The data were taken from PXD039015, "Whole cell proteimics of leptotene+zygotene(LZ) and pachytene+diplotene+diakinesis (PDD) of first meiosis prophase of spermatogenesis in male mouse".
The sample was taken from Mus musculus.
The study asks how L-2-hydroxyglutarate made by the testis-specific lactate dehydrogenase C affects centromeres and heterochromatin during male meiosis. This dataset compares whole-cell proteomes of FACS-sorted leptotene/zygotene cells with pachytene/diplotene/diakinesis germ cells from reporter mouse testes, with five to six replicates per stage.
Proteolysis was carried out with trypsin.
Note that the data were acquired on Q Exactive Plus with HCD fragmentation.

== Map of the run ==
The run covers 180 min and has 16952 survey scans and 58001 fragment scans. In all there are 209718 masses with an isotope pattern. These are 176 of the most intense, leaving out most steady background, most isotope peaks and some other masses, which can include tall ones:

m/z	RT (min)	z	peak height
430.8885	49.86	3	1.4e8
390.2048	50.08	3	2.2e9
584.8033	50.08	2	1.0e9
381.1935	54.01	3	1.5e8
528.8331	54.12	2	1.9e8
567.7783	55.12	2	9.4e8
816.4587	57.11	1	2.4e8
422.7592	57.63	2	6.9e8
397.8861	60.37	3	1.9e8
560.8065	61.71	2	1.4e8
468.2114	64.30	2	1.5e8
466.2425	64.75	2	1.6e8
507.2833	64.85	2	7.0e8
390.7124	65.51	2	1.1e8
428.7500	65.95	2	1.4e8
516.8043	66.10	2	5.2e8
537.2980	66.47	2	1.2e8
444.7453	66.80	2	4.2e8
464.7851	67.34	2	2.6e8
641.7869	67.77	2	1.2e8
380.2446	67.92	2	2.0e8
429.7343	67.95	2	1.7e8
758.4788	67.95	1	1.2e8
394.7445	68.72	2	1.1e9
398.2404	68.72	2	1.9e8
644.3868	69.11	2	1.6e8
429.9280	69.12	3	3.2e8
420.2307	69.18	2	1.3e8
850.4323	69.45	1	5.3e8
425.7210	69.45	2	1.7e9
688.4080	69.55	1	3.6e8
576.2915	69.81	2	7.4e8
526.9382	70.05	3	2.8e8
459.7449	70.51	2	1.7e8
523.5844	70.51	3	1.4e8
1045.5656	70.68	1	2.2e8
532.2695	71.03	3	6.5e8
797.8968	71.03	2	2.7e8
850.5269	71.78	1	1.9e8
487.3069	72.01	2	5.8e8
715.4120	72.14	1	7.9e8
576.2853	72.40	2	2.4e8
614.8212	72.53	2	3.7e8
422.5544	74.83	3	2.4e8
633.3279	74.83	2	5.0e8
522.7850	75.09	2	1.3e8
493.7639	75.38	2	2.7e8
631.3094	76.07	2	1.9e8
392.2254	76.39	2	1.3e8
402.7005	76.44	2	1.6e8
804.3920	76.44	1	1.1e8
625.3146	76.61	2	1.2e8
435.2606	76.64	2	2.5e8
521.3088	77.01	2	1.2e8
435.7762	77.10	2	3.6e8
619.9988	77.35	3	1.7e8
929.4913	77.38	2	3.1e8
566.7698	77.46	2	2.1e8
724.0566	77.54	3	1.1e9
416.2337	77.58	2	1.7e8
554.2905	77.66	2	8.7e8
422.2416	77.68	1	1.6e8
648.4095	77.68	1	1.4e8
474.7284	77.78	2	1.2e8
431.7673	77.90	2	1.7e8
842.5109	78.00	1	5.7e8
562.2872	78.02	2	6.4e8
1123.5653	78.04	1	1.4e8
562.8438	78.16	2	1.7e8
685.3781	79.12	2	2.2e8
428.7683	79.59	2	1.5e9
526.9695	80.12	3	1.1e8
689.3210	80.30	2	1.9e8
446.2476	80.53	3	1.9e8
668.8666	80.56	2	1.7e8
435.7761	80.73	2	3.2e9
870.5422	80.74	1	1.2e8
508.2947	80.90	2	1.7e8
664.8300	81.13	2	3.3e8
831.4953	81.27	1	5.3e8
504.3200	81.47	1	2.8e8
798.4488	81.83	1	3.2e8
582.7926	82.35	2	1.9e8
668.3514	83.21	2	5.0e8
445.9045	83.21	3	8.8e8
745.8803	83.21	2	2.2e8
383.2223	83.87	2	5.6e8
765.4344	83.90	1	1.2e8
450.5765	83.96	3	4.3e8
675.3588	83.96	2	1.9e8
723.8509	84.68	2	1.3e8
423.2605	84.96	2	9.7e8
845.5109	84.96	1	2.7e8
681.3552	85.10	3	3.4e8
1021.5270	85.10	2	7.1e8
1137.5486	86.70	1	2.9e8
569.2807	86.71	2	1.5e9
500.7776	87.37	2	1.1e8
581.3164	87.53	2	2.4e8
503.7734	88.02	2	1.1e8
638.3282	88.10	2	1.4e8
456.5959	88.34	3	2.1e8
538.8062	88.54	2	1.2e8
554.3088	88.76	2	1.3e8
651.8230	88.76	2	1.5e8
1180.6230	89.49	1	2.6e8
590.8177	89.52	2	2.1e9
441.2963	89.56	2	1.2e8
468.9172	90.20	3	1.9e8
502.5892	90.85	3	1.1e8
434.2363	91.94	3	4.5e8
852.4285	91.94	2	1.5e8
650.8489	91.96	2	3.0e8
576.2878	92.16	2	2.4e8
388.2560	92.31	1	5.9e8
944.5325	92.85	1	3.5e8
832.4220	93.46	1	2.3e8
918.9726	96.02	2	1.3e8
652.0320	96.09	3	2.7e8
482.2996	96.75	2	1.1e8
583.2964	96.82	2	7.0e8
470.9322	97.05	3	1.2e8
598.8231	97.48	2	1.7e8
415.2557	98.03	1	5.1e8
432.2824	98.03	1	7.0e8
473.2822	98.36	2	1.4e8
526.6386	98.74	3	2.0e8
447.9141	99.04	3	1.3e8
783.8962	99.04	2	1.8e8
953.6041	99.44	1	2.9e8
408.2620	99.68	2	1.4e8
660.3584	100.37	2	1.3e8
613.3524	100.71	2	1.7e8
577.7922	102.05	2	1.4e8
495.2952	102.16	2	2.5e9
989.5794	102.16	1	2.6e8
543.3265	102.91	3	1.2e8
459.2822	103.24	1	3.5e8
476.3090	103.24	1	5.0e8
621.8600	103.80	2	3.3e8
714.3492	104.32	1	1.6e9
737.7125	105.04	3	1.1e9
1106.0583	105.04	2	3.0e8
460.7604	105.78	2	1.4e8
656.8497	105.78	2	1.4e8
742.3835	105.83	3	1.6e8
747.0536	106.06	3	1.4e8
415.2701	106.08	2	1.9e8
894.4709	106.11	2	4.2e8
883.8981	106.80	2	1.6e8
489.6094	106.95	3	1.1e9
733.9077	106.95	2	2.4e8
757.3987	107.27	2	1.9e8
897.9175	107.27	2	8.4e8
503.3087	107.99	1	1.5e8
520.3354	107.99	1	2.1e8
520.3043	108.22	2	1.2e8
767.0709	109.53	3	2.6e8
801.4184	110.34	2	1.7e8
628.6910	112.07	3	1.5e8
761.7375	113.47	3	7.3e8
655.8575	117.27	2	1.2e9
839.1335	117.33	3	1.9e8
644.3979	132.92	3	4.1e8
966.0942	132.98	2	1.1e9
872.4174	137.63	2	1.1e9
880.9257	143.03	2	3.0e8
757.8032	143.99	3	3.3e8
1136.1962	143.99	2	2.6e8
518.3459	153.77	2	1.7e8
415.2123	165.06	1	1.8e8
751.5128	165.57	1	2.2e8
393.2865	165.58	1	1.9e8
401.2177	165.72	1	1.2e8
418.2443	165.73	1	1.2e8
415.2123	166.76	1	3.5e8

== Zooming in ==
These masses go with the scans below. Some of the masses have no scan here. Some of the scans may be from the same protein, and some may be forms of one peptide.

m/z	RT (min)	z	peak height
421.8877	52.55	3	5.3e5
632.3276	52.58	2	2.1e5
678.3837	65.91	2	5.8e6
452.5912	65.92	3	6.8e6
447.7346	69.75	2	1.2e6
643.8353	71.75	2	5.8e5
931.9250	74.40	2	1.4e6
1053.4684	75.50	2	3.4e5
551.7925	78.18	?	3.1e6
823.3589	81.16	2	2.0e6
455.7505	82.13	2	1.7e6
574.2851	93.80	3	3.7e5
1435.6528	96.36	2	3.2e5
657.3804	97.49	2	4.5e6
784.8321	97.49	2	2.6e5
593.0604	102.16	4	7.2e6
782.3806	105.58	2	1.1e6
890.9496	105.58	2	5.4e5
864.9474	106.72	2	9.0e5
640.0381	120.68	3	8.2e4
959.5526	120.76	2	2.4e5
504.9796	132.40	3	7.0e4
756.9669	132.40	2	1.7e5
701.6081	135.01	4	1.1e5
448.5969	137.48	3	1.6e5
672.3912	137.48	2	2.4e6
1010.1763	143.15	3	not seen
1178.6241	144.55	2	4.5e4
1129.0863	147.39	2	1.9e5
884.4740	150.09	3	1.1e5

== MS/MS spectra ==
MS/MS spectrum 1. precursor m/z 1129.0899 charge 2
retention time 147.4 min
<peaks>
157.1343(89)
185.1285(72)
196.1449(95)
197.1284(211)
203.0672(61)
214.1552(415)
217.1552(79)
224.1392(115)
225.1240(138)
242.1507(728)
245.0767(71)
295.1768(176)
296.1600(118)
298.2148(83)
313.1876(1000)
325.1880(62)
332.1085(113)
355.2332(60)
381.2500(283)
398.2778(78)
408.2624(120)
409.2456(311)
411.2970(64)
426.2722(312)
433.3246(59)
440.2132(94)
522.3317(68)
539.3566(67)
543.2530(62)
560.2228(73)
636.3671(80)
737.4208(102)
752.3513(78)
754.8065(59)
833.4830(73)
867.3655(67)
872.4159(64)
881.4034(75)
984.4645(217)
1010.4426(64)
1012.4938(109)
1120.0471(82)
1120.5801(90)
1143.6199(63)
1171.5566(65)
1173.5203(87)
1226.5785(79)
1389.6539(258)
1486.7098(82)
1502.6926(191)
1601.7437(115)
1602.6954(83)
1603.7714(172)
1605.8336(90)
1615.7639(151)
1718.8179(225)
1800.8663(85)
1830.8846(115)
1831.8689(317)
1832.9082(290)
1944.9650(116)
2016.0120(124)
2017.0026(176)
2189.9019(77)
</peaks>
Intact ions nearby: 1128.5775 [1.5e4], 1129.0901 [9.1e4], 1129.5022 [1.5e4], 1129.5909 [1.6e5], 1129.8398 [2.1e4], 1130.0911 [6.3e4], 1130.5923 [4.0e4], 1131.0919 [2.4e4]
Peak assignments: 217.1552 (y2 +VV), 984.4645 (y9), 1226.5785 (y11 +EI), 1389.6539 (y12 +Y), 1603.7714 (y14 +TL), 1718.8179 (y15 +D), 1944.9650 (y17 +IL), 2016.0120 (y18 +A), 242.1507 (b2 +QL), 313.1876 (b3 +A), 426.2722 (b4 +I), 539.3566 (b5 +L), 224.1392 (b2-H2O), 225.1240 (b2-NH3), 295.1768 (b3-H2O), 296.1600 (b3-NH3), 408.2624 (b4-H2O), 409.2456 (b4-NH3), 522.3317 (b5-NH3), 636.3671 (b6-H2O), 737.4208 (b7-H2O), 1012.4938 (b18-NH3++), 214.1552 (a2), 398.2778 (a4), 1120.5801 (p-NH3++), 157.1343 (internal LA-CO), 185.1285 (internal LA), 203.0672 (internal SD), 245.0767 (internal DE), 298.2148 (internal LAI), 332.1085 (internal ESD), 411.2970 (internal LAIL), 543.2530 (internal YEIH), 2017.0026 (y18 M+1)
Sequence: QLAILDTLYEIHGLESDEVV (confidence 0.90)
Protein: Pleckstrin homology domain-containing family A member 8 (Plekha8, Q80W71)

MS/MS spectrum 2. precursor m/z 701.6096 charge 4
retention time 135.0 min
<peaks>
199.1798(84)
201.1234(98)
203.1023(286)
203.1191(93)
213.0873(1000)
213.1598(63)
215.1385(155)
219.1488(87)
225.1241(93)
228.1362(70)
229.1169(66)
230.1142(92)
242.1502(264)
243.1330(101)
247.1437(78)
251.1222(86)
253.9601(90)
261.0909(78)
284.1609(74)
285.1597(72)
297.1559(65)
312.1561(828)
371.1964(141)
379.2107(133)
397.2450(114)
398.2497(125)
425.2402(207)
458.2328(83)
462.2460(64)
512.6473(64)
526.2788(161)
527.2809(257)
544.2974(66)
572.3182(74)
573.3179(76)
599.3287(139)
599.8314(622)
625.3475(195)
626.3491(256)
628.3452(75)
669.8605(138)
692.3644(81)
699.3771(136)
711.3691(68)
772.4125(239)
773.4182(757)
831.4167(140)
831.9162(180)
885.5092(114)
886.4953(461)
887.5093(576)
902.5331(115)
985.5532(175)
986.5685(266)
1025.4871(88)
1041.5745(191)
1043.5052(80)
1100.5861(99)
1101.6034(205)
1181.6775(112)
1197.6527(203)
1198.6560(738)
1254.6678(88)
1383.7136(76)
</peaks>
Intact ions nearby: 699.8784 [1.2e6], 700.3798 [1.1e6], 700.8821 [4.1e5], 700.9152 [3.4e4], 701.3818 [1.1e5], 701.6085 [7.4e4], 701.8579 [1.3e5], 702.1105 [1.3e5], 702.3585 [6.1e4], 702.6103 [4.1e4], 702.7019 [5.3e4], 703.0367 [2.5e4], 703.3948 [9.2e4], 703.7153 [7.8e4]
Peak assignments: 458.2328 (y4), 699.3771 (y6 +LQ), 1041.5745 (y9 +TQL), 1254.6678 (y11 +NV), 1383.7136 (y12 +E), 692.3644 (y12++), 831.4167 (y14++ +FM), 242.1502 (b2 +LQ), 371.1964 (b3 +E), 1043.5052 (b10), 462.2460 (y8-NH3++), 225.1241 (b2-NH3), 711.3691 (b7-H2O), 1025.4871 (b10-H2O), 831.9162 (y14++ M+1)
Sequence: LQELTGSEGQVFMENVTQLLQSSHK (confidence 0.90)
Protein: Anamorsin (Ciapin1, Q8WTY4)

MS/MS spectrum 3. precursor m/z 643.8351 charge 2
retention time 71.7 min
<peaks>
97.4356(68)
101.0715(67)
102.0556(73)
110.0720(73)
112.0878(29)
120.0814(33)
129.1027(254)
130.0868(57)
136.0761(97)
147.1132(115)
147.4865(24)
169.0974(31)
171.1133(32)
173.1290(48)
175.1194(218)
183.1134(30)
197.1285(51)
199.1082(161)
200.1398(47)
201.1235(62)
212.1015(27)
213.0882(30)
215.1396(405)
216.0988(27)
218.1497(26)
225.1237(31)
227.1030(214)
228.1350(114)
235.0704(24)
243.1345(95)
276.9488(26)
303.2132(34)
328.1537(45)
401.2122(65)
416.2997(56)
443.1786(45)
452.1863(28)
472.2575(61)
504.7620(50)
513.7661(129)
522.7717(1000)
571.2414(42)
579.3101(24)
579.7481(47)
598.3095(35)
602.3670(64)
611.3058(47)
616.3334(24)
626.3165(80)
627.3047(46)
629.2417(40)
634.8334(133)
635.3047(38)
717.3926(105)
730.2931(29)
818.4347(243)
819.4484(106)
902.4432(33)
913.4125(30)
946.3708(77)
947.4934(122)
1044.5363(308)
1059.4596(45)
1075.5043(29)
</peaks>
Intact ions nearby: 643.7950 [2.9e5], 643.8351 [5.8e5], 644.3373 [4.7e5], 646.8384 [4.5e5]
Peak assignments: 175.1194 (y1 +R), 303.2132 (y2 +K), 416.2997 (y3 +L), 602.3670 (y5 +AD), 717.3926 (y6 +D), 818.4347 (y7 +T), 947.4934 (y8 +E), 1044.5363 (y9 +P), 522.7717 (y9++), 579.3101 (y10++ +L), 243.1345 (b2 +EL), 401.2122 (y7-NH3++), 513.7661 (y9-H2O++), 225.1237 (b2-H2O), 102.0556 (a1), 215.1396 (a2), 634.8334 (p-H2O++), 199.1082 (internal PE-CO), 227.1030 (internal PE), 328.1537 (internal PET), 443.1786 (internal PETD), 629.2417 (internal PETDAD), 112.0878 (imm(R-NH3))
Sequence: ELPETDADLKR (confidence 0.99)
Protein: Histone PARylation factor 1 (Hpf1, Q8CFE2)

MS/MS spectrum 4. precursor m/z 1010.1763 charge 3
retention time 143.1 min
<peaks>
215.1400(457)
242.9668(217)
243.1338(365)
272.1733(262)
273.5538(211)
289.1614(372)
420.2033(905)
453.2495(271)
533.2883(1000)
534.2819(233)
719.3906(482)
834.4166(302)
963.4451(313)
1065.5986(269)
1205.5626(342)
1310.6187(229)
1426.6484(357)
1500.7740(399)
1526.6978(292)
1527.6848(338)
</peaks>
Peak assignments: no assignments
Sequence: unidentified

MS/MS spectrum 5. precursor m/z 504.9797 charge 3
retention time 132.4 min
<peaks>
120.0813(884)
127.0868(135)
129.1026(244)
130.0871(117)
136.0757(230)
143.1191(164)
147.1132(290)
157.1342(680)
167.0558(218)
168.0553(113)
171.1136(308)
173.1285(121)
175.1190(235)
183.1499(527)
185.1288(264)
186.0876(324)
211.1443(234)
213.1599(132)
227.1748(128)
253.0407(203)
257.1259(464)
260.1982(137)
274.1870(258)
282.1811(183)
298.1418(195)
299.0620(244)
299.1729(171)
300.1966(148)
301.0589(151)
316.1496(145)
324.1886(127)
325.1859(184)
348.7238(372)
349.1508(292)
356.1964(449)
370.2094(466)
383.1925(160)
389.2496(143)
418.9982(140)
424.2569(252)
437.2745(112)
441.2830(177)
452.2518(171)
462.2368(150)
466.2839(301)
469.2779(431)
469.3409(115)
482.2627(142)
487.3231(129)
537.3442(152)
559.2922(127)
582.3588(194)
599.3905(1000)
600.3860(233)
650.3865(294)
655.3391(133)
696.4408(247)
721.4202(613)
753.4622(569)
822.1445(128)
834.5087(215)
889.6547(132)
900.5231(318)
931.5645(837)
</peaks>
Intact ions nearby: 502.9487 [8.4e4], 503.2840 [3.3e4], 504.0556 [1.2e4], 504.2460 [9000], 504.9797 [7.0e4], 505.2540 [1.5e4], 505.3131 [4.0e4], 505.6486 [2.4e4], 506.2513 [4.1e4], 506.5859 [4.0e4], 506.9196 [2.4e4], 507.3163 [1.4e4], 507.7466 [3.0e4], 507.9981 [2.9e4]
Peak assignments: 147.1132 (y1 +K), 260.1982 (y2 +L), 487.3231 (y4 +NL), 650.3865 (y5 +Y), 721.4202 (y6 +A), 834.5087 (y7 +L), 931.5645 (y8 +P), 466.2839 (y8++), 171.1136 (b2 +VA), 356.1964 (b4 +GQ), 469.2779 (b5 +L), 582.3588 (b6 +L), 129.1026 (y1-H2O), 130.0871 (y1-NH3), 452.2518 (b5-NH3), 143.1191 (a2), 441.2830 (a5), 257.1259 (internal AGQ), 282.1811 (internal PLA), 299.1729 (internal GQL), 349.1508 (internal AYN), 370.2094 (internal AGQL), 462.2368 (internal LAYN), 559.2922 (internal PLAYN), 136.0757 (imm(Y))
Sequence: VAGQLLPLAYNLLK (confidence 0.99)
Protein: Histone PARylation factor 1 (Hpf1, Q8CFE2)

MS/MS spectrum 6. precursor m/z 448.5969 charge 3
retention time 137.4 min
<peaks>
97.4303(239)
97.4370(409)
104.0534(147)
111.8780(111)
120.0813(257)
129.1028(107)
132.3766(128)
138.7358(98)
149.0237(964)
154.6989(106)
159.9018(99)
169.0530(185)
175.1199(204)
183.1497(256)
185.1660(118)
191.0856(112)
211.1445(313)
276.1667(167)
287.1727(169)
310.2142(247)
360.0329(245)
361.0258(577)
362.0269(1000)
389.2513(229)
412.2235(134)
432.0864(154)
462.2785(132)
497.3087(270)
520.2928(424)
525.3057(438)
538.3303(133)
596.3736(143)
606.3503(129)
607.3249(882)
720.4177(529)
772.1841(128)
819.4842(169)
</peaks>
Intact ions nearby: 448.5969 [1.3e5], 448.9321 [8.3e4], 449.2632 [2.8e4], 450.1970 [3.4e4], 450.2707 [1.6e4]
Peak assignments: 175.1199 (y1 +R), 276.1667 (y2 +T), 389.2513 (y3 +L), 520.2928 (y4 +M), 607.3249 (y5 +S), 720.4177 (y6 +L), 819.4842 (y7 +V), 412.2235 (b5), 525.3057 (b6 +L), 606.3503 (b7-H2O), 497.3087 (a6), 310.2142 (internal PLV), 104.0534 (imm(M))
Sequence: SGGLPLVLSMLTR (confidence 0.98)
Protein: Ubiquitin carboxyl-terminal hydrolase 9X (Usp9x, P70398)

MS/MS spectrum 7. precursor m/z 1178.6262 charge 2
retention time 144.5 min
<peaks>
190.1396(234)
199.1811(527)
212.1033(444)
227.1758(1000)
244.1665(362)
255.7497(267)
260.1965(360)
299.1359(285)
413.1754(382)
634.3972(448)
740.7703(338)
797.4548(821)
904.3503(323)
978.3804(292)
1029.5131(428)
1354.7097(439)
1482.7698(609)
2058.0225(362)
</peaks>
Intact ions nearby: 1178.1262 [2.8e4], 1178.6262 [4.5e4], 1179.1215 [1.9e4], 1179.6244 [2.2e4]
Peak assignments: 260.1965 (y2 +IK), 634.3972 (y5 +NFL), 797.4548 (y6 +Y), 1354.7097 (y11), 1482.7698 (y12 +Q), 2058.0225 (y17), 1029.5131 (y17++), 227.1758 (b2 +IL), 199.1811 (a2), 212.1033 (internal PN), 299.1359 (internal PNS), 413.1754 (internal PNSN)
Sequence: ILAPNSNYQDVETLYNFLIK isolated at M+1 (confidence 0.90)
Protein: Transcriptional protein SWT1 (Swt1, Q9DBQ9)

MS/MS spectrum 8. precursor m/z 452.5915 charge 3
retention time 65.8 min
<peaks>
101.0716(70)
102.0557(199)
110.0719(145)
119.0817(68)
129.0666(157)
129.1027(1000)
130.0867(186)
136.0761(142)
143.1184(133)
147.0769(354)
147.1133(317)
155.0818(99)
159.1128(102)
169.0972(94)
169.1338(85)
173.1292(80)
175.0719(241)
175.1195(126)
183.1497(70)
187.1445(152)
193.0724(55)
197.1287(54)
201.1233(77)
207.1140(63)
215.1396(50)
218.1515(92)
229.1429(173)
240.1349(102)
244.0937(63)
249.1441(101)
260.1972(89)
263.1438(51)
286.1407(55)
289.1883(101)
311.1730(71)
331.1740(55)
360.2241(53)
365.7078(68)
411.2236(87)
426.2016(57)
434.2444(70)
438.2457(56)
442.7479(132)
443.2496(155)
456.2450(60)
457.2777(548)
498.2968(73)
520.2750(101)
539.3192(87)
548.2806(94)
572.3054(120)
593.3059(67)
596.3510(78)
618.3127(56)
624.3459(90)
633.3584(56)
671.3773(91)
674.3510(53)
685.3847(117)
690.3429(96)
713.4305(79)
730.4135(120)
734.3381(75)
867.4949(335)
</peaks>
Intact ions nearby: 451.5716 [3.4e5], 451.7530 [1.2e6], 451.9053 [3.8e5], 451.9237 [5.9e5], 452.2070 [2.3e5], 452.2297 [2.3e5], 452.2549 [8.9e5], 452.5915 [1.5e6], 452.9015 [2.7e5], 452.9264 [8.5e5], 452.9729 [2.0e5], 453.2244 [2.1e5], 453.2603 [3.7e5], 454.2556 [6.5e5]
Peak assignments: 147.1133 (y1 +K), 218.1515 (y2 +A), 289.1883 (y3 +A), 360.2241 (y4 +A), 457.2777 (y5 +P), 229.1429 (y5++), 572.3054 (y6 +D), 671.3773 (y7 +V), 867.4949 (y9 +PV), 498.2968 (y10++ +K), 175.0719 (b2 +SS), 685.3847 (b7), 129.1027 (y1-H2O), 130.0867 (y1-NH3), 201.1233 (y2-NH3), 539.3192 (y11-NH3++), 244.0937 (b3-H2O), 147.0769 (a2), 240.1349 (internal PAA), 311.1730 (internal PAAA), 411.2236 (internal PVVD)
Sequence: SSSVKPVVDPAAAK (confidence 0.99)
Protein: Anamorsin (Ciapin1, Q8WTY4)

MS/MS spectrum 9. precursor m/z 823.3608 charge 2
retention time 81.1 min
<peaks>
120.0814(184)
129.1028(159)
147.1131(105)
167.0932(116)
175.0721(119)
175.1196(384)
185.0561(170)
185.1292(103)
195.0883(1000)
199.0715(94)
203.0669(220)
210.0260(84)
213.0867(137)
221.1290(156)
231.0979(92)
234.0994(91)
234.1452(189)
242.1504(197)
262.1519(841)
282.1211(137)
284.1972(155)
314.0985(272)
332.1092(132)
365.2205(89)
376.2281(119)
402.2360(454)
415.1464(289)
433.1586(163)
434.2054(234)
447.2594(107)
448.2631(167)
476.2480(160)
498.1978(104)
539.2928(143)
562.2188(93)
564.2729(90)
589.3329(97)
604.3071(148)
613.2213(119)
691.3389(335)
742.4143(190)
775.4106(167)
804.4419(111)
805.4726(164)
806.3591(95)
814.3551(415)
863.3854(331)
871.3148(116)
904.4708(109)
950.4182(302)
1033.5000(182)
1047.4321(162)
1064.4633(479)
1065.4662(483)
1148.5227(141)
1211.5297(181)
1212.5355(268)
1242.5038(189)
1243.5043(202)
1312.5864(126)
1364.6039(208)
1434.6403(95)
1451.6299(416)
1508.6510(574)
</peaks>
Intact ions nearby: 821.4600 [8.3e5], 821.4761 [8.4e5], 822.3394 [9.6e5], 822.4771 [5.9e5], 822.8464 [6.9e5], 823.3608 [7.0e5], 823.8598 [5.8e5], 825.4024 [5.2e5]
Peak assignments: 175.1196 (y1 +R), 476.2480 (y4 +TAE), 589.3329 (y5 +L), 775.4106 (y6 +W), 1033.5000 (y8 +EE), 1148.5227 (y9 +D), 1364.6039 (y11 +SE), 1451.6299 (y12 +S), 1508.6510 (y13 +G), 195.0883 (b2 +HG), 282.1211 (b3 +S), 498.1978 (b5 +SE), 613.2213 (b6 +D), 871.3148 (b8 +EE), 167.0932 (a2), 814.3551 (p-H2O++)
Sequence: HGSSEDEEWLTAER (confidence 0.99)
Protein: Ubiquitin carboxyl-terminal hydrolase 9X (Usp9x, P70398)
Probably mixed in: DSETFNSGDSGLGDSR (2+, m/z 822.34): 203.0669 (b2), 262.1519 (y2), 332.1092 (b3), 433.1586 (b4), 604.3071 (y6), 691.3389 (y7), 863.3854 (y9), 950.4182 (y10), 1064.4633 (y11), 1211.5297 (y12), 1312.5864 (y13)

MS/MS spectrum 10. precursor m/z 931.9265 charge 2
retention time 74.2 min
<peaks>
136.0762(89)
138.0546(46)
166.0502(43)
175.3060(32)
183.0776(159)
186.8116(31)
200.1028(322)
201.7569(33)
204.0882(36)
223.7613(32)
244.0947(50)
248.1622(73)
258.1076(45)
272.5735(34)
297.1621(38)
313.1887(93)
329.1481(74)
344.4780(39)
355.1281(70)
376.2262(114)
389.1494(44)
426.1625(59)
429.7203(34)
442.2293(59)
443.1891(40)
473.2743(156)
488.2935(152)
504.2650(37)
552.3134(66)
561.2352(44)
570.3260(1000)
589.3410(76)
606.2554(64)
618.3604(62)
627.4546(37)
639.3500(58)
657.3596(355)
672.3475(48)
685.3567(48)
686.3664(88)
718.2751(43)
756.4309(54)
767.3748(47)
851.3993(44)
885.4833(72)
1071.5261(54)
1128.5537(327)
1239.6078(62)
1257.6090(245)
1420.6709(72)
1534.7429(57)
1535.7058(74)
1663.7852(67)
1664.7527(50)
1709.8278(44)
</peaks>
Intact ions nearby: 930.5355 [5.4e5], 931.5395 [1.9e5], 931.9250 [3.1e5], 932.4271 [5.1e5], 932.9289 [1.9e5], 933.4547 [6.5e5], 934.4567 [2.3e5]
Peak assignments: 248.1622 (y2 +TK), 376.2262 (y3 +Q), 473.2743 (y4 +P), 570.3260 (y5 +P), 657.3596 (y6 +S), 756.4309 (y7 +V), 885.4833 (y8 +E), 1071.5261 (y10 +GE), 1128.5537 (y11 +G), 1257.6090 (y12 +E), 1420.6709 (y13 +Y), 1663.7852 (y15 +EN), 200.1028 (b2 +AQ), 329.1481 (b3 +E), 443.1891 (b4 +N), 606.2554 (b5 +Y), 552.3134 (y5-H2O), 639.3500 (y6-H2O), 1239.6078 (y12-H2O), 183.0776 (b2-NH3), 426.1625 (b4-NH3), 718.2751 (b6-NH3), 244.0947 (internal EN), 258.1076 (internal QE), 136.0762 (imm(Y))
Sequence: AQENYEGGEEVSPPQTK (confidence 0.99)
Protein: Ubiquitin carboxyl-terminal hydrolase 9X (Usp9x, P70398)

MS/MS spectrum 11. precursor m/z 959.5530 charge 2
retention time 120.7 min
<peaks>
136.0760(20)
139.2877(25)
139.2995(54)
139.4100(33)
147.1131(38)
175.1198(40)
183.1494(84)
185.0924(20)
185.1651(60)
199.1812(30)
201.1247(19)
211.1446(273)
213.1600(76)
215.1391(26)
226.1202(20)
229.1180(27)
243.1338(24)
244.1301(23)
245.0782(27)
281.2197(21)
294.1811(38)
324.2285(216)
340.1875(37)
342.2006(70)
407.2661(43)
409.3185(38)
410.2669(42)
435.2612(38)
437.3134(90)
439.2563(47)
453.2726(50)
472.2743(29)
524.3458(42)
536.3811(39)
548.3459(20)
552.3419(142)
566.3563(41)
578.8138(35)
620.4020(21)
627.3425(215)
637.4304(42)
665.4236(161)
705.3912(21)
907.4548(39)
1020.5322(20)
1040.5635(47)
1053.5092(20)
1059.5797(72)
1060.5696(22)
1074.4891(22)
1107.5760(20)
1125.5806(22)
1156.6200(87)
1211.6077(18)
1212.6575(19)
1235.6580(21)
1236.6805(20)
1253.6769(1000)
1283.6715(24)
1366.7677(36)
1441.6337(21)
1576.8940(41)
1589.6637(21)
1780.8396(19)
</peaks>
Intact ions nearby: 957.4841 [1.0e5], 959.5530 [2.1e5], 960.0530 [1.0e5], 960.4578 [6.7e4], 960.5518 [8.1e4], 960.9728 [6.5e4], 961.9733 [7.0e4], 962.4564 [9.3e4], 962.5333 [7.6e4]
Peak assignments: 147.1131 (y1 +K), 1059.5797 (y10), 1156.6200 (y11 +P), 578.8138 (y11++), 1253.6769 (y12 +P), 627.3425 (y12++), 1366.7677 (y13 +L), 1576.8940 (y15 +PL), 213.1600 (b2 +IV), 342.2006 (b3 +E), 439.2563 (b4 +P), 552.3419 (b5 +L), 665.4236 (b6 +L), 1235.6580 (y12-H2O), 185.1651 (a2), 524.3458 (a5), 637.4304 (a6), 183.1494 (internal PL-CO), 201.1247 (internal IS), 211.1446 (internal PL), 229.1180 (internal VE), 324.2285 (internal PLL), 340.1875 (internal EPL), 453.2726 (internal EPLL)
Sequence: IVEPLLPPPATQISDLSK (confidence 0.90)
Protein: Protein Jumonji (Jarid2, Q62315)

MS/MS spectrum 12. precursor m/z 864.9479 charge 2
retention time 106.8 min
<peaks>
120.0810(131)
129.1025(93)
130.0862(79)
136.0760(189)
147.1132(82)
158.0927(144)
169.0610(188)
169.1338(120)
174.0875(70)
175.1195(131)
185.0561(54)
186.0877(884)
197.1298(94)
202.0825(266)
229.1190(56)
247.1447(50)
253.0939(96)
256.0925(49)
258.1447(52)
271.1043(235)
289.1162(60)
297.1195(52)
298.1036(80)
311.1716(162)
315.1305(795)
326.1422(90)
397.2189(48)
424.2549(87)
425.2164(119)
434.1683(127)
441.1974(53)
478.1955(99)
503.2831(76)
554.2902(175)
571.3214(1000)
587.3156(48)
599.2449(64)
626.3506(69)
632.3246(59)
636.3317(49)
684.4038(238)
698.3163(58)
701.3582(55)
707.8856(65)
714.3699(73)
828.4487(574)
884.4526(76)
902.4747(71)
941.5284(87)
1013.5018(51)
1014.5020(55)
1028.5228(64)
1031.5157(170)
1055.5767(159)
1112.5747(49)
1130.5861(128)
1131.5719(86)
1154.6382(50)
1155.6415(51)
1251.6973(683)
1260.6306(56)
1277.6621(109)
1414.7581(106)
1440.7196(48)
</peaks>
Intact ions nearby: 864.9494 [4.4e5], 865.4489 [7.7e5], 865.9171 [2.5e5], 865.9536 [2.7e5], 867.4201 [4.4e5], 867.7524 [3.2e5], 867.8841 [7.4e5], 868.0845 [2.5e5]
Peak assignments: 147.1132 (y1 +K), 503.2831 (y4 +DIQ), 632.3246 (y5 +E), 828.4487 (y7 +PV), 941.5284 (y8 +L), 1055.5767 (y9 +N), 1154.6382 (y10 +V), 1251.6973 (y11 +P), 626.3506 (y11++), 1414.7581 (y12 +Y), 707.8856 (y12++), 186.0877 (b2 +NA), 315.1305 (b3 +E), 478.1955 (b4 +Y), 129.1025 (y1-H2O), 130.0862 (y1-NH3), 258.1447 (y2-NH3), 714.3699 (y6-NH3), 169.0610 (b2-NH3), 297.1195 (b3-H2O), 298.1036 (b3-NH3), 158.0927 (a2), 169.1338 (internal PV-CO), 197.1298 (internal PV), 229.1190 (internal VE), 311.1716 (internal PVN), 424.2549 (internal PVNL), 441.1974 (internal PVED), 136.0760 (imm(Y)), 1155.6415 (y10 M+1)
Sequence: NAEYPVNLPVEDIQK (confidence 0.99)
Protein: MORC family CW-type zinc finger protein 3 (Morc3, F7BJB9)

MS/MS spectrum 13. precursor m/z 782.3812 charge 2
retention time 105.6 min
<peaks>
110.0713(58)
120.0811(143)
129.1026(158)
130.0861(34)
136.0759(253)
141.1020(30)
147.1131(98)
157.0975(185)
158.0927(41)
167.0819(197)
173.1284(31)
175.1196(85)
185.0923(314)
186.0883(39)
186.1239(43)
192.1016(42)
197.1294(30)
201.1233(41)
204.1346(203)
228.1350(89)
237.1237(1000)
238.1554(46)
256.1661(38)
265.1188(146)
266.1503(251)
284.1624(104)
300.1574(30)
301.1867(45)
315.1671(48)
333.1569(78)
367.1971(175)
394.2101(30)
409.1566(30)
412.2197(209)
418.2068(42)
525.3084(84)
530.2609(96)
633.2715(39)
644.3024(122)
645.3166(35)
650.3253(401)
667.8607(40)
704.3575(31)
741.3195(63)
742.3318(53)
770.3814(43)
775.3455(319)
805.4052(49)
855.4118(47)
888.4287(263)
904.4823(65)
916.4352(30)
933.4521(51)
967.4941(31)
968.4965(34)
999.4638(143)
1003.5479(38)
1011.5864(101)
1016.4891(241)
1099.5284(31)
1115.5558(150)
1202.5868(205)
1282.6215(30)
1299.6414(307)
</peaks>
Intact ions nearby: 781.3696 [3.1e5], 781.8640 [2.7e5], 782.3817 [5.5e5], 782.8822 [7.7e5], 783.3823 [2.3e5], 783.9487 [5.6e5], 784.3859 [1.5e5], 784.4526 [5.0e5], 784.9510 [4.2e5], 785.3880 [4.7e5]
Peak assignments: 147.1131 (y1 +K), 204.1346 (y2 +G), 367.1971 (y3 +Y), 530.2609 (y4 +Y), 644.3024 (y5 +N), 775.3455 (y6 +M), 888.4287 (y7 +I), 1016.4891 (y8 +Q), 1115.5558 (y9 +V), 1202.5868 (y10 +S), 1299.6414 (y11 +P), 650.3253 (y11++), 265.1188 (b2 +TY), 129.1026 (y1-H2O), 130.0861 (y1-NH3), 186.1239 (y2-H2O), 999.4638 (y8-NH3), 1282.6215 (y11-NH3), 237.1237 (a2), 157.0975 (internal PS-CO), 167.0819 (internal PS-H2O), 185.0923 (internal PS), 228.1350 (internal VQ), 266.1503 (internal PSV-H2O), 284.1624 (internal PSV), 315.1671 (internal SVQ), 409.1566 (internal MNY), 412.2197 (internal PSVQ), 136.0759 (imm(Y))
Sequence: TYPSVQIMNYYGK (confidence 0.99)
Protein: Proto-oncogene c-Rel (Rel, P15307)

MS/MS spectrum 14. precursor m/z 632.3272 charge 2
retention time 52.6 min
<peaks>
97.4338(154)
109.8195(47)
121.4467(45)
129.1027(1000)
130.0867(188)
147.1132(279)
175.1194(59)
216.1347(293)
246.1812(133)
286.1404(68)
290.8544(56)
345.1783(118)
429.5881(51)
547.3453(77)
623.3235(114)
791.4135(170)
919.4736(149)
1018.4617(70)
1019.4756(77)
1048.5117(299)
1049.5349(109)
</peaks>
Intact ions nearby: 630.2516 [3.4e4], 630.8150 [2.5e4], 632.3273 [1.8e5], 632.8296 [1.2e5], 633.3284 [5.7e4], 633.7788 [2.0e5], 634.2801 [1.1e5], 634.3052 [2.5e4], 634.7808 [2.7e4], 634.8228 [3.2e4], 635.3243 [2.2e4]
Peak assignments: 147.1132 (y1 +K), 246.1812 (y2 +V), 547.3453 (y5 +TSL), 791.4135 (y7 +ED), 919.4736 (y8 +Q), 1048.5117 (y9 +E), 216.1347 (b2 +SK), 345.1783 (b3 +E), 1018.4617 (b9), 129.1027 (y1-H2O), 130.0867 (y1-NH3), 623.3235 (p-H2O++)
Sequence: SKEQEDTSLVK (confidence 0.99)
Protein: Transcriptional protein SWT1 (Swt1, Q9DBQ9)

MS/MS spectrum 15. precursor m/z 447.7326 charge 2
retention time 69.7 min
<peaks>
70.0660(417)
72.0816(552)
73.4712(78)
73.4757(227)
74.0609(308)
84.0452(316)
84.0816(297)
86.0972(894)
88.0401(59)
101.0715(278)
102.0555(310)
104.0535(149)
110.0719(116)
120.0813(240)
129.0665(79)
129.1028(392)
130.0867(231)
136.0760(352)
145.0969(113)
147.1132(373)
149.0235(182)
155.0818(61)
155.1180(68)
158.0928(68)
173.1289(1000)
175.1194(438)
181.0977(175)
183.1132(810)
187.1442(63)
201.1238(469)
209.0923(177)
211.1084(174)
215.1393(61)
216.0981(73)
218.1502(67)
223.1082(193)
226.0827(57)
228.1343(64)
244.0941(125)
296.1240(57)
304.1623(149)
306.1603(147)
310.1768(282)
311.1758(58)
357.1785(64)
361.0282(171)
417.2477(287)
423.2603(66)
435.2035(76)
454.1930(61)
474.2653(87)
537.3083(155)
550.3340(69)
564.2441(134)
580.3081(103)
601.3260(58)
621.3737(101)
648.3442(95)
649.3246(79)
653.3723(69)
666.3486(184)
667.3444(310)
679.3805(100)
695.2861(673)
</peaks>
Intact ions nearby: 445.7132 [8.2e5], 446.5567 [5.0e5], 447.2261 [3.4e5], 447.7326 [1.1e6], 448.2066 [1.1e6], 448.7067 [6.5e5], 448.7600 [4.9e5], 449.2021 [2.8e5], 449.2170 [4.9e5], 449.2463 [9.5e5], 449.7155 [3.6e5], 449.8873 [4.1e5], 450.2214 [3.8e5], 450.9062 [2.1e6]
Peak assignments: 147.1132 (y1 +K), 310.1768 (y2 +Y), 423.2603 (y3 +L), 537.3083 (y4 +N), 666.3486 (y5 +E), 129.1028 (y1-H2O), 130.0867 (y1-NH3), 648.3442 (y5-H2O), 649.3246 (y5-NH3), 211.1084 (b2-H2O), 454.1930 (b4-H2O), 102.0555 (a1), 201.1238 (a2), 357.1785 (internal ENL), 72.0816 (imm(V)), 84.0452 (imm(E-H2O)), 84.0816 (imm(K-NH3)), 86.0972 (imm(L/I)), 136.0760 (imm(Y))
Sequence: EVENLYK (confidence 0.99)
Protein: Histone PARylation factor 1 (Hpf1, Q8CFE2)

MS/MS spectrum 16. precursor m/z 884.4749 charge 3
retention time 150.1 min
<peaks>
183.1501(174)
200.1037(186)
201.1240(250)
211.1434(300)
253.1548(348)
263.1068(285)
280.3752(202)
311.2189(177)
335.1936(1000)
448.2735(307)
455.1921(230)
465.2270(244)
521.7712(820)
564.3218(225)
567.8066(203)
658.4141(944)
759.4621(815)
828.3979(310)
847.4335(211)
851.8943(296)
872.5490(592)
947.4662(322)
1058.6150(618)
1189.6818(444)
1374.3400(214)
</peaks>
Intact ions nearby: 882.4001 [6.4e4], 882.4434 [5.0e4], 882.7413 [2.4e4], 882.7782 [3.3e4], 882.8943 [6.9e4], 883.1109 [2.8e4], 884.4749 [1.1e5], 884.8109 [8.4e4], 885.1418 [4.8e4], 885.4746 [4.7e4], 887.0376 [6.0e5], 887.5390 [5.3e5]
Peak assignments: 335.1936 (y3 +STK), 448.2735 (y4 +I), 658.4141 (y6 +PL), 759.4621 (y7 +T), 872.5490 (y8 +I), 1058.6150 (y10 +DA), 947.4662 (b8), 455.1921 (b4-NH3), 828.3979 (b7-H2O), 183.1501 (internal PL-CO), 201.1240 (internal VT), 211.1434 (internal PL)
Sequence: QNTQQFVTLISTTMDAITPLISTK (confidence 0.90)
Protein: Exportin-6 (Xpo6, Q924Z6)

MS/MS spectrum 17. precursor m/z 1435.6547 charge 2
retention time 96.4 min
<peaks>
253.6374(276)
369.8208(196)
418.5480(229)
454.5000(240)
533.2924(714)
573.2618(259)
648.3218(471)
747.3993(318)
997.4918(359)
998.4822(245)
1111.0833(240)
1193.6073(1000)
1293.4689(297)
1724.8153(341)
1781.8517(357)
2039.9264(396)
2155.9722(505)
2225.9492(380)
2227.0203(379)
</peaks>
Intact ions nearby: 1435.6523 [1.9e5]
Peak assignments: 533.2924 (y5), 648.3218 (y6 +D), 747.3993 (y7 +V), 997.4918 (y9 +SY), 1193.6073 (y11 +PV), 1724.8153 (y16), 2155.9722 (y21), 2227.0203 (y22 +A), 573.2618 (b6)
Sequence: STGQQAAADGSTASN[Deamidated]AEEPVSYVDGESLK (confidence 0.75)
Protein: MORC family CW-type zinc finger protein 3 (Morc3, F7BJB9), if the peptide is right

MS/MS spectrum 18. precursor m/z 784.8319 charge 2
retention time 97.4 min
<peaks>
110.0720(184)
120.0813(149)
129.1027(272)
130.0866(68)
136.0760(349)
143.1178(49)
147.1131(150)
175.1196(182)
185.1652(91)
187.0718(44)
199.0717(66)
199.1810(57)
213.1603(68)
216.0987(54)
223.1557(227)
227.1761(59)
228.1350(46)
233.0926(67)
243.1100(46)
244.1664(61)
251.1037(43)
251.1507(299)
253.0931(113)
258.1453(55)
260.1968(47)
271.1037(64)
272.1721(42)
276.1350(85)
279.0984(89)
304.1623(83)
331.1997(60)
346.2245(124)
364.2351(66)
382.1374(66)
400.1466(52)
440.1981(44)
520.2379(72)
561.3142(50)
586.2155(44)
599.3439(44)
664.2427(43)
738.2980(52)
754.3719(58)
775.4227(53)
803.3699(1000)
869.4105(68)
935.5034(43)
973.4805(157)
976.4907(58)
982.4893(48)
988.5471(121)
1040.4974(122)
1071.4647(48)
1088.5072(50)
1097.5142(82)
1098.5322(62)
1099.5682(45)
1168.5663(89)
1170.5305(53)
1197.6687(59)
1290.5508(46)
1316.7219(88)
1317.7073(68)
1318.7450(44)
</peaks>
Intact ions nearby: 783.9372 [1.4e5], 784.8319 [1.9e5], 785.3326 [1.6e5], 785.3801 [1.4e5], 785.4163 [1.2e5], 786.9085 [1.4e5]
Peak assignments: 175.1196 (y1 +R), 304.1623 (y2 +E), 520.2379 (y4 +SE), 803.3699 (y6 +PW), 973.4805 (y8 +GI), 1088.5072 (y9 +D), 279.0984 (b2 +YD), 251.1037 (a2), 136.0760 (imm(Y))
Sequence: YDDSDGIPWSEER (confidence 0.99)
Protein: Protein Jumonji (Jarid2, Q62315)

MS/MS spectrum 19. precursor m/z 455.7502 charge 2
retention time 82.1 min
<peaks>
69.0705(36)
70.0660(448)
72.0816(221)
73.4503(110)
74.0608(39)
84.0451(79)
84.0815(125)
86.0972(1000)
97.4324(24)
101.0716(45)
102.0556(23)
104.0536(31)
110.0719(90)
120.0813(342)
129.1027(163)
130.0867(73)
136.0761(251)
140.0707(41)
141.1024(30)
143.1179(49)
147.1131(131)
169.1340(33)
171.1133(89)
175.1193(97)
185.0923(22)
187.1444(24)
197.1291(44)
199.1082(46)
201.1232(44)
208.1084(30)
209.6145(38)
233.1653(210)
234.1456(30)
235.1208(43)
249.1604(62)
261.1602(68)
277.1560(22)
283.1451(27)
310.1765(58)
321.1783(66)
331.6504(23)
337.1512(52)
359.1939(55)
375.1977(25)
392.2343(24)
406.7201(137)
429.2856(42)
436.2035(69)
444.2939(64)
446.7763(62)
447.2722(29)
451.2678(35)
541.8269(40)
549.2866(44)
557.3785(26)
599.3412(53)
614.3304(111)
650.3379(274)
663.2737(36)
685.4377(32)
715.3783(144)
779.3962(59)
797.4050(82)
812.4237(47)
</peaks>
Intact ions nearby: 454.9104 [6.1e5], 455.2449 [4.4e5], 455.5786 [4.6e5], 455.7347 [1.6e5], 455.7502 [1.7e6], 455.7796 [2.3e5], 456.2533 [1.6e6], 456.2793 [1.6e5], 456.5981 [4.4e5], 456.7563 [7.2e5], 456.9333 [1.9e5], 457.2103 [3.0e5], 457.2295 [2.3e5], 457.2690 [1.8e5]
Peak assignments: 147.1131 (y1 +K), 234.1456 (y2 +S), 321.1783 (y3 +S), 436.2035 (y4 +D), 549.2866 (y5 +I), 650.3379 (y6 +T), 797.4050 (y7 +F), 261.1602 (b2 +IF), 129.1027 (y1-H2O), 130.0867 (y1-NH3), 779.3962 (y7-H2O), 233.1653 (a2), 74.0608 (imm(T)), 84.0815 (imm(K-NH3)), 86.0972 (imm(L/I)), 120.0813 (imm(F))
Sequence: IFTIDSSK (confidence 0.99)
Protein: Transcriptional protein SWT1 (Swt1, Q9DBQ9)

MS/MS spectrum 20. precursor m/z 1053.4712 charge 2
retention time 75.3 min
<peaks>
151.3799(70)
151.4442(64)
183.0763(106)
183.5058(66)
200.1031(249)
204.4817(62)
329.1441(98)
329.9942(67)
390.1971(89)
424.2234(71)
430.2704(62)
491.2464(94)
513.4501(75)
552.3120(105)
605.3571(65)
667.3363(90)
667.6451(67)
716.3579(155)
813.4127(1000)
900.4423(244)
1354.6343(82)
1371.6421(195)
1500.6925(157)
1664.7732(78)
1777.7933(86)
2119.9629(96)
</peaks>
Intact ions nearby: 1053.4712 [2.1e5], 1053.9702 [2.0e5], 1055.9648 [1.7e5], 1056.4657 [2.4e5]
Relative to scan 10, the neutral mass is about 243.09 Da heavier. The peaks in common include scan 10's b2 and b3. Moved by the same mass: that scan's y2 to 491.2464 (y4 here), y4 to 716.3579 (y6 here), y5 to 813.4127 (y7 here), y6 to 900.4423 (y8 here), y11 to 1371.6421 (y13 here).
Peak assignments: 390.1971 (y3 +KDQ), 491.2464 (y4 +T), 716.3579 (y6 +PQ), 813.4127 (y7 +P), 900.4423 (y8 +S), 1371.6421 (y13), 1500.6925 (y14 +E), 1777.7933 (y16 +NY), 200.1031 (b2 +AQ), 329.1441 (b3 +E), 183.0763 (b2-NH3), 552.3120 (internal PPQTK)
Sequence: AQENYEGGEEVSPPQTKDQ (confidence 0.99)
Protein: a variant or close relative of Ubiquitin carboxyl-terminal hydrolase 9X (Usp9x, P70398)

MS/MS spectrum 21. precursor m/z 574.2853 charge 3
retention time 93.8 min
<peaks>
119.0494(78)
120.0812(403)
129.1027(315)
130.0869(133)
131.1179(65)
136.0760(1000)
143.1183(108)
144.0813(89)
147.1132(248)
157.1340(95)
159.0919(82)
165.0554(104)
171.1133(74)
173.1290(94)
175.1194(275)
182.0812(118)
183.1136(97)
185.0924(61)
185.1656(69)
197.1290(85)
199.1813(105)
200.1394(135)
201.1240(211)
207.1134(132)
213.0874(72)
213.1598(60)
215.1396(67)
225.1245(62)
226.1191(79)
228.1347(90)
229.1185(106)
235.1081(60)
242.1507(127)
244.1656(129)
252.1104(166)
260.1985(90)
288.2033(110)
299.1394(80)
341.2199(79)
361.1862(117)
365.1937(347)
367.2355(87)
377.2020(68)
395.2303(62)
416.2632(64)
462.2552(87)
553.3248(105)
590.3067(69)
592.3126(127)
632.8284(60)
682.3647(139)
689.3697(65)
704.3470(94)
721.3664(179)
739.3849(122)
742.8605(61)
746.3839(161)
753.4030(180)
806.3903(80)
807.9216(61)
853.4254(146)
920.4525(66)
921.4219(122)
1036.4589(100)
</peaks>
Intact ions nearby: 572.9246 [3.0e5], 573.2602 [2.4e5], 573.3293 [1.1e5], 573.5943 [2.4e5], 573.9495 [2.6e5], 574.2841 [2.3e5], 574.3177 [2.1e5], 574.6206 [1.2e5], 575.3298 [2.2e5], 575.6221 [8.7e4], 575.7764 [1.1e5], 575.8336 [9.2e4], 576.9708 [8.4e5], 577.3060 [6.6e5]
Peak assignments: 147.1132 (y1 +K), 260.1985 (y2 +I), 592.3126 (y5 +SNM), 739.3849 (y6 +F), 853.4254 (y7 +N), 252.1104 (b2 +NH), 365.1937 (b3 +L), 590.3067 (b5 +PQ), 704.3470 (b6 +N), 129.1027 (y1-H2O), 130.0869 (y1-NH3), 721.3664 (y6-H2O), 361.1862 (y6-H2O++), 120.0812 (imm(F)), 136.0760 (imm(Y))
Sequence: NHLPQNYNFSNMIK isolated at M+1 (confidence 0.99)
Protein: Transcriptional protein SWT1 (Swt1, Q9DBQ9)

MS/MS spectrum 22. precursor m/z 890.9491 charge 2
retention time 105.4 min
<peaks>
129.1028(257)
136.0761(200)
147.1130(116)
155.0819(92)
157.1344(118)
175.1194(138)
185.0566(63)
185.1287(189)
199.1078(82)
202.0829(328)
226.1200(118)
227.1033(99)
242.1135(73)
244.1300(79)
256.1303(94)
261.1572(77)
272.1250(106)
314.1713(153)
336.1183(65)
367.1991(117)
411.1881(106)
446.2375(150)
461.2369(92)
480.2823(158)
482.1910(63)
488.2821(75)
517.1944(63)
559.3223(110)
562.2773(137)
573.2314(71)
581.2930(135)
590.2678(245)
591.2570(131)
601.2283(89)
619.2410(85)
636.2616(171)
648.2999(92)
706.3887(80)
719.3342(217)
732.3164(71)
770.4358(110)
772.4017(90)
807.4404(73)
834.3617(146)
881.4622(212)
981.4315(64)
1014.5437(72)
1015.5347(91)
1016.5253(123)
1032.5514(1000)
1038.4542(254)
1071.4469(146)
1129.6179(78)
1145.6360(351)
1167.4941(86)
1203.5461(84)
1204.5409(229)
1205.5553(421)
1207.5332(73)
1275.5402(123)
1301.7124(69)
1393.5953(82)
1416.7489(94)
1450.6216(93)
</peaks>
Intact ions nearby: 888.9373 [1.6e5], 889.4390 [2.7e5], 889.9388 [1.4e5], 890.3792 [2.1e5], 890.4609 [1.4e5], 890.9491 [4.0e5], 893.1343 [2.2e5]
Peak assignments: 147.1130 (y1 +K), 261.1572 (y2 +N), 488.2821 (y4 +QV), 559.3223 (y5 +A), 706.3887 (y6 +F), 807.4404 (y7 +T), 1032.5514 (y9 +PQ), 1145.6360 (y10 +L), 1301.7124 (y12 +GV), 1416.7489 (y13 +D), 202.0829 (b2 +SN), 636.2616 (b6), 129.1028 (y1-H2O), 244.1300 (y2-NH3), 1014.5437 (y9-H2O), 1015.5347 (y9-NH3), 185.0566 (b2-NH3), 619.2410 (b6-NH3), 732.3164 (b7-NH3), 1205.5553 (b11-NH3), 226.1200 (internal PQ), 272.1250 (internal DGV), 336.1183 (internal YDG), 446.2375 (internal FAQV), 136.0761 (imm(Y))
Sequence: SNYDGVLPQTFAQVNK (confidence 0.99)
Protein: Transcriptional protein SWT1 (Swt1, Q9DBQ9)

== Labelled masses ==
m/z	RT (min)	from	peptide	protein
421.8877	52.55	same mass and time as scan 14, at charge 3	SKEQEDTSLVK	Swt1
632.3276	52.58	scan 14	SKEQEDTSLVK	Swt1
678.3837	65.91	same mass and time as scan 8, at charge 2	SSSVKPVVDPAAAK	Ciapin1
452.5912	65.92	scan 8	SSSVKPVVDPAAAK	Ciapin1
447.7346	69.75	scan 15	EVENLYK	Hpf1
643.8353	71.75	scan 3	ELPETDADLKR	Hpf1
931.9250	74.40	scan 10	AQENYEGGEEVSPPQTK	Usp9x
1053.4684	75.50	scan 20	AQENYEGGEEVSPPQTKDQ	a variant or close relative of Usp9x
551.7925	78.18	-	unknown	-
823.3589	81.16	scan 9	HGSSEDEEWLTAER	Usp9x
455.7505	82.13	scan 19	IFTIDSSK	Swt1
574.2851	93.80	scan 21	NHLPQNYNFSNMIK isolated at M+1	Swt1
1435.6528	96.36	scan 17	STGQQAAADGSTASN[Deamidated]AEEPVSYVDGESLK (uncertain)	Morc3, if the peptide is right
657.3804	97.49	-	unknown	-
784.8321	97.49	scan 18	YDDSDGIPWSEER	Jarid2
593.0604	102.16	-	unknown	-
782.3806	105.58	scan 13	TYPSVQIMNYYGK	Rel
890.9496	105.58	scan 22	SNYDGVLPQTFAQVNK	Swt1
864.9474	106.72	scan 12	NAEYPVNLPVEDIQK	Morc3
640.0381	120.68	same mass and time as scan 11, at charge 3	IVEPLLPPPATQISDLSK	Jarid2
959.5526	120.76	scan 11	IVEPLLPPPATQISDLSK	Jarid2
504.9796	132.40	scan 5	VAGQLLPLAYNLLK	Hpf1
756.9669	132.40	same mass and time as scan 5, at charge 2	VAGQLLPLAYNLLK	Hpf1
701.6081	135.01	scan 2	LQELTGSEGQVFMENVTQLLQSSHK	Ciapin1
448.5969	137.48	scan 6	SGGLPLVLSMLTR	Usp9x
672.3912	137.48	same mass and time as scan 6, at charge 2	SGGLPLVLSMLTR	Usp9x
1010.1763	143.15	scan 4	unknown	-
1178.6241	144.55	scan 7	ILAPNSNYQDVETLYNFLIK isolated at M+1	Swt1
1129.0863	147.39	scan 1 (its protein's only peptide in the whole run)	QLAILDTLYEIHGLESDEVV	Plekha8 (rests on one peptide)
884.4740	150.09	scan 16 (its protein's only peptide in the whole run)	QNTQQFVTLISTTMDAITPLISTK	Xpo6 (rests on one peptide)

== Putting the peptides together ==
- Scans 2 and 8: 2 peptides of Anamorsin (Ciapin1, Q8WTY4). These scans cover residues 32-56 and 181-194 of its 309 residues.
- Scans 3, 5 and 15: 3 peptides of Histone PARylation factor 1 (Hpf1, Q8CFE2). These scans cover residues 40-46, 240-250 and 308-321 of its 346 residues.
- Scans 6, 9, 10 and 20: 4 peptides of Ubiquitin carboxyl-terminal hydrolase 9X (Usp9x, P70398) or of its close relatives.
- Scans 7, 14, 19, 21 and 22: 5 peptides of Transcriptional protein SWT1 (Swt1, Q9DBQ9). These scans cover residues 210-223, 253-260, 692-707, 729-739 and 822-841 of its 907 residues.
- Scans 11 and 18: 2 peptides of Protein Jumonji (Jarid2, Q62315). These scans cover residues 15-27 and 132-149 of its 1234 residues.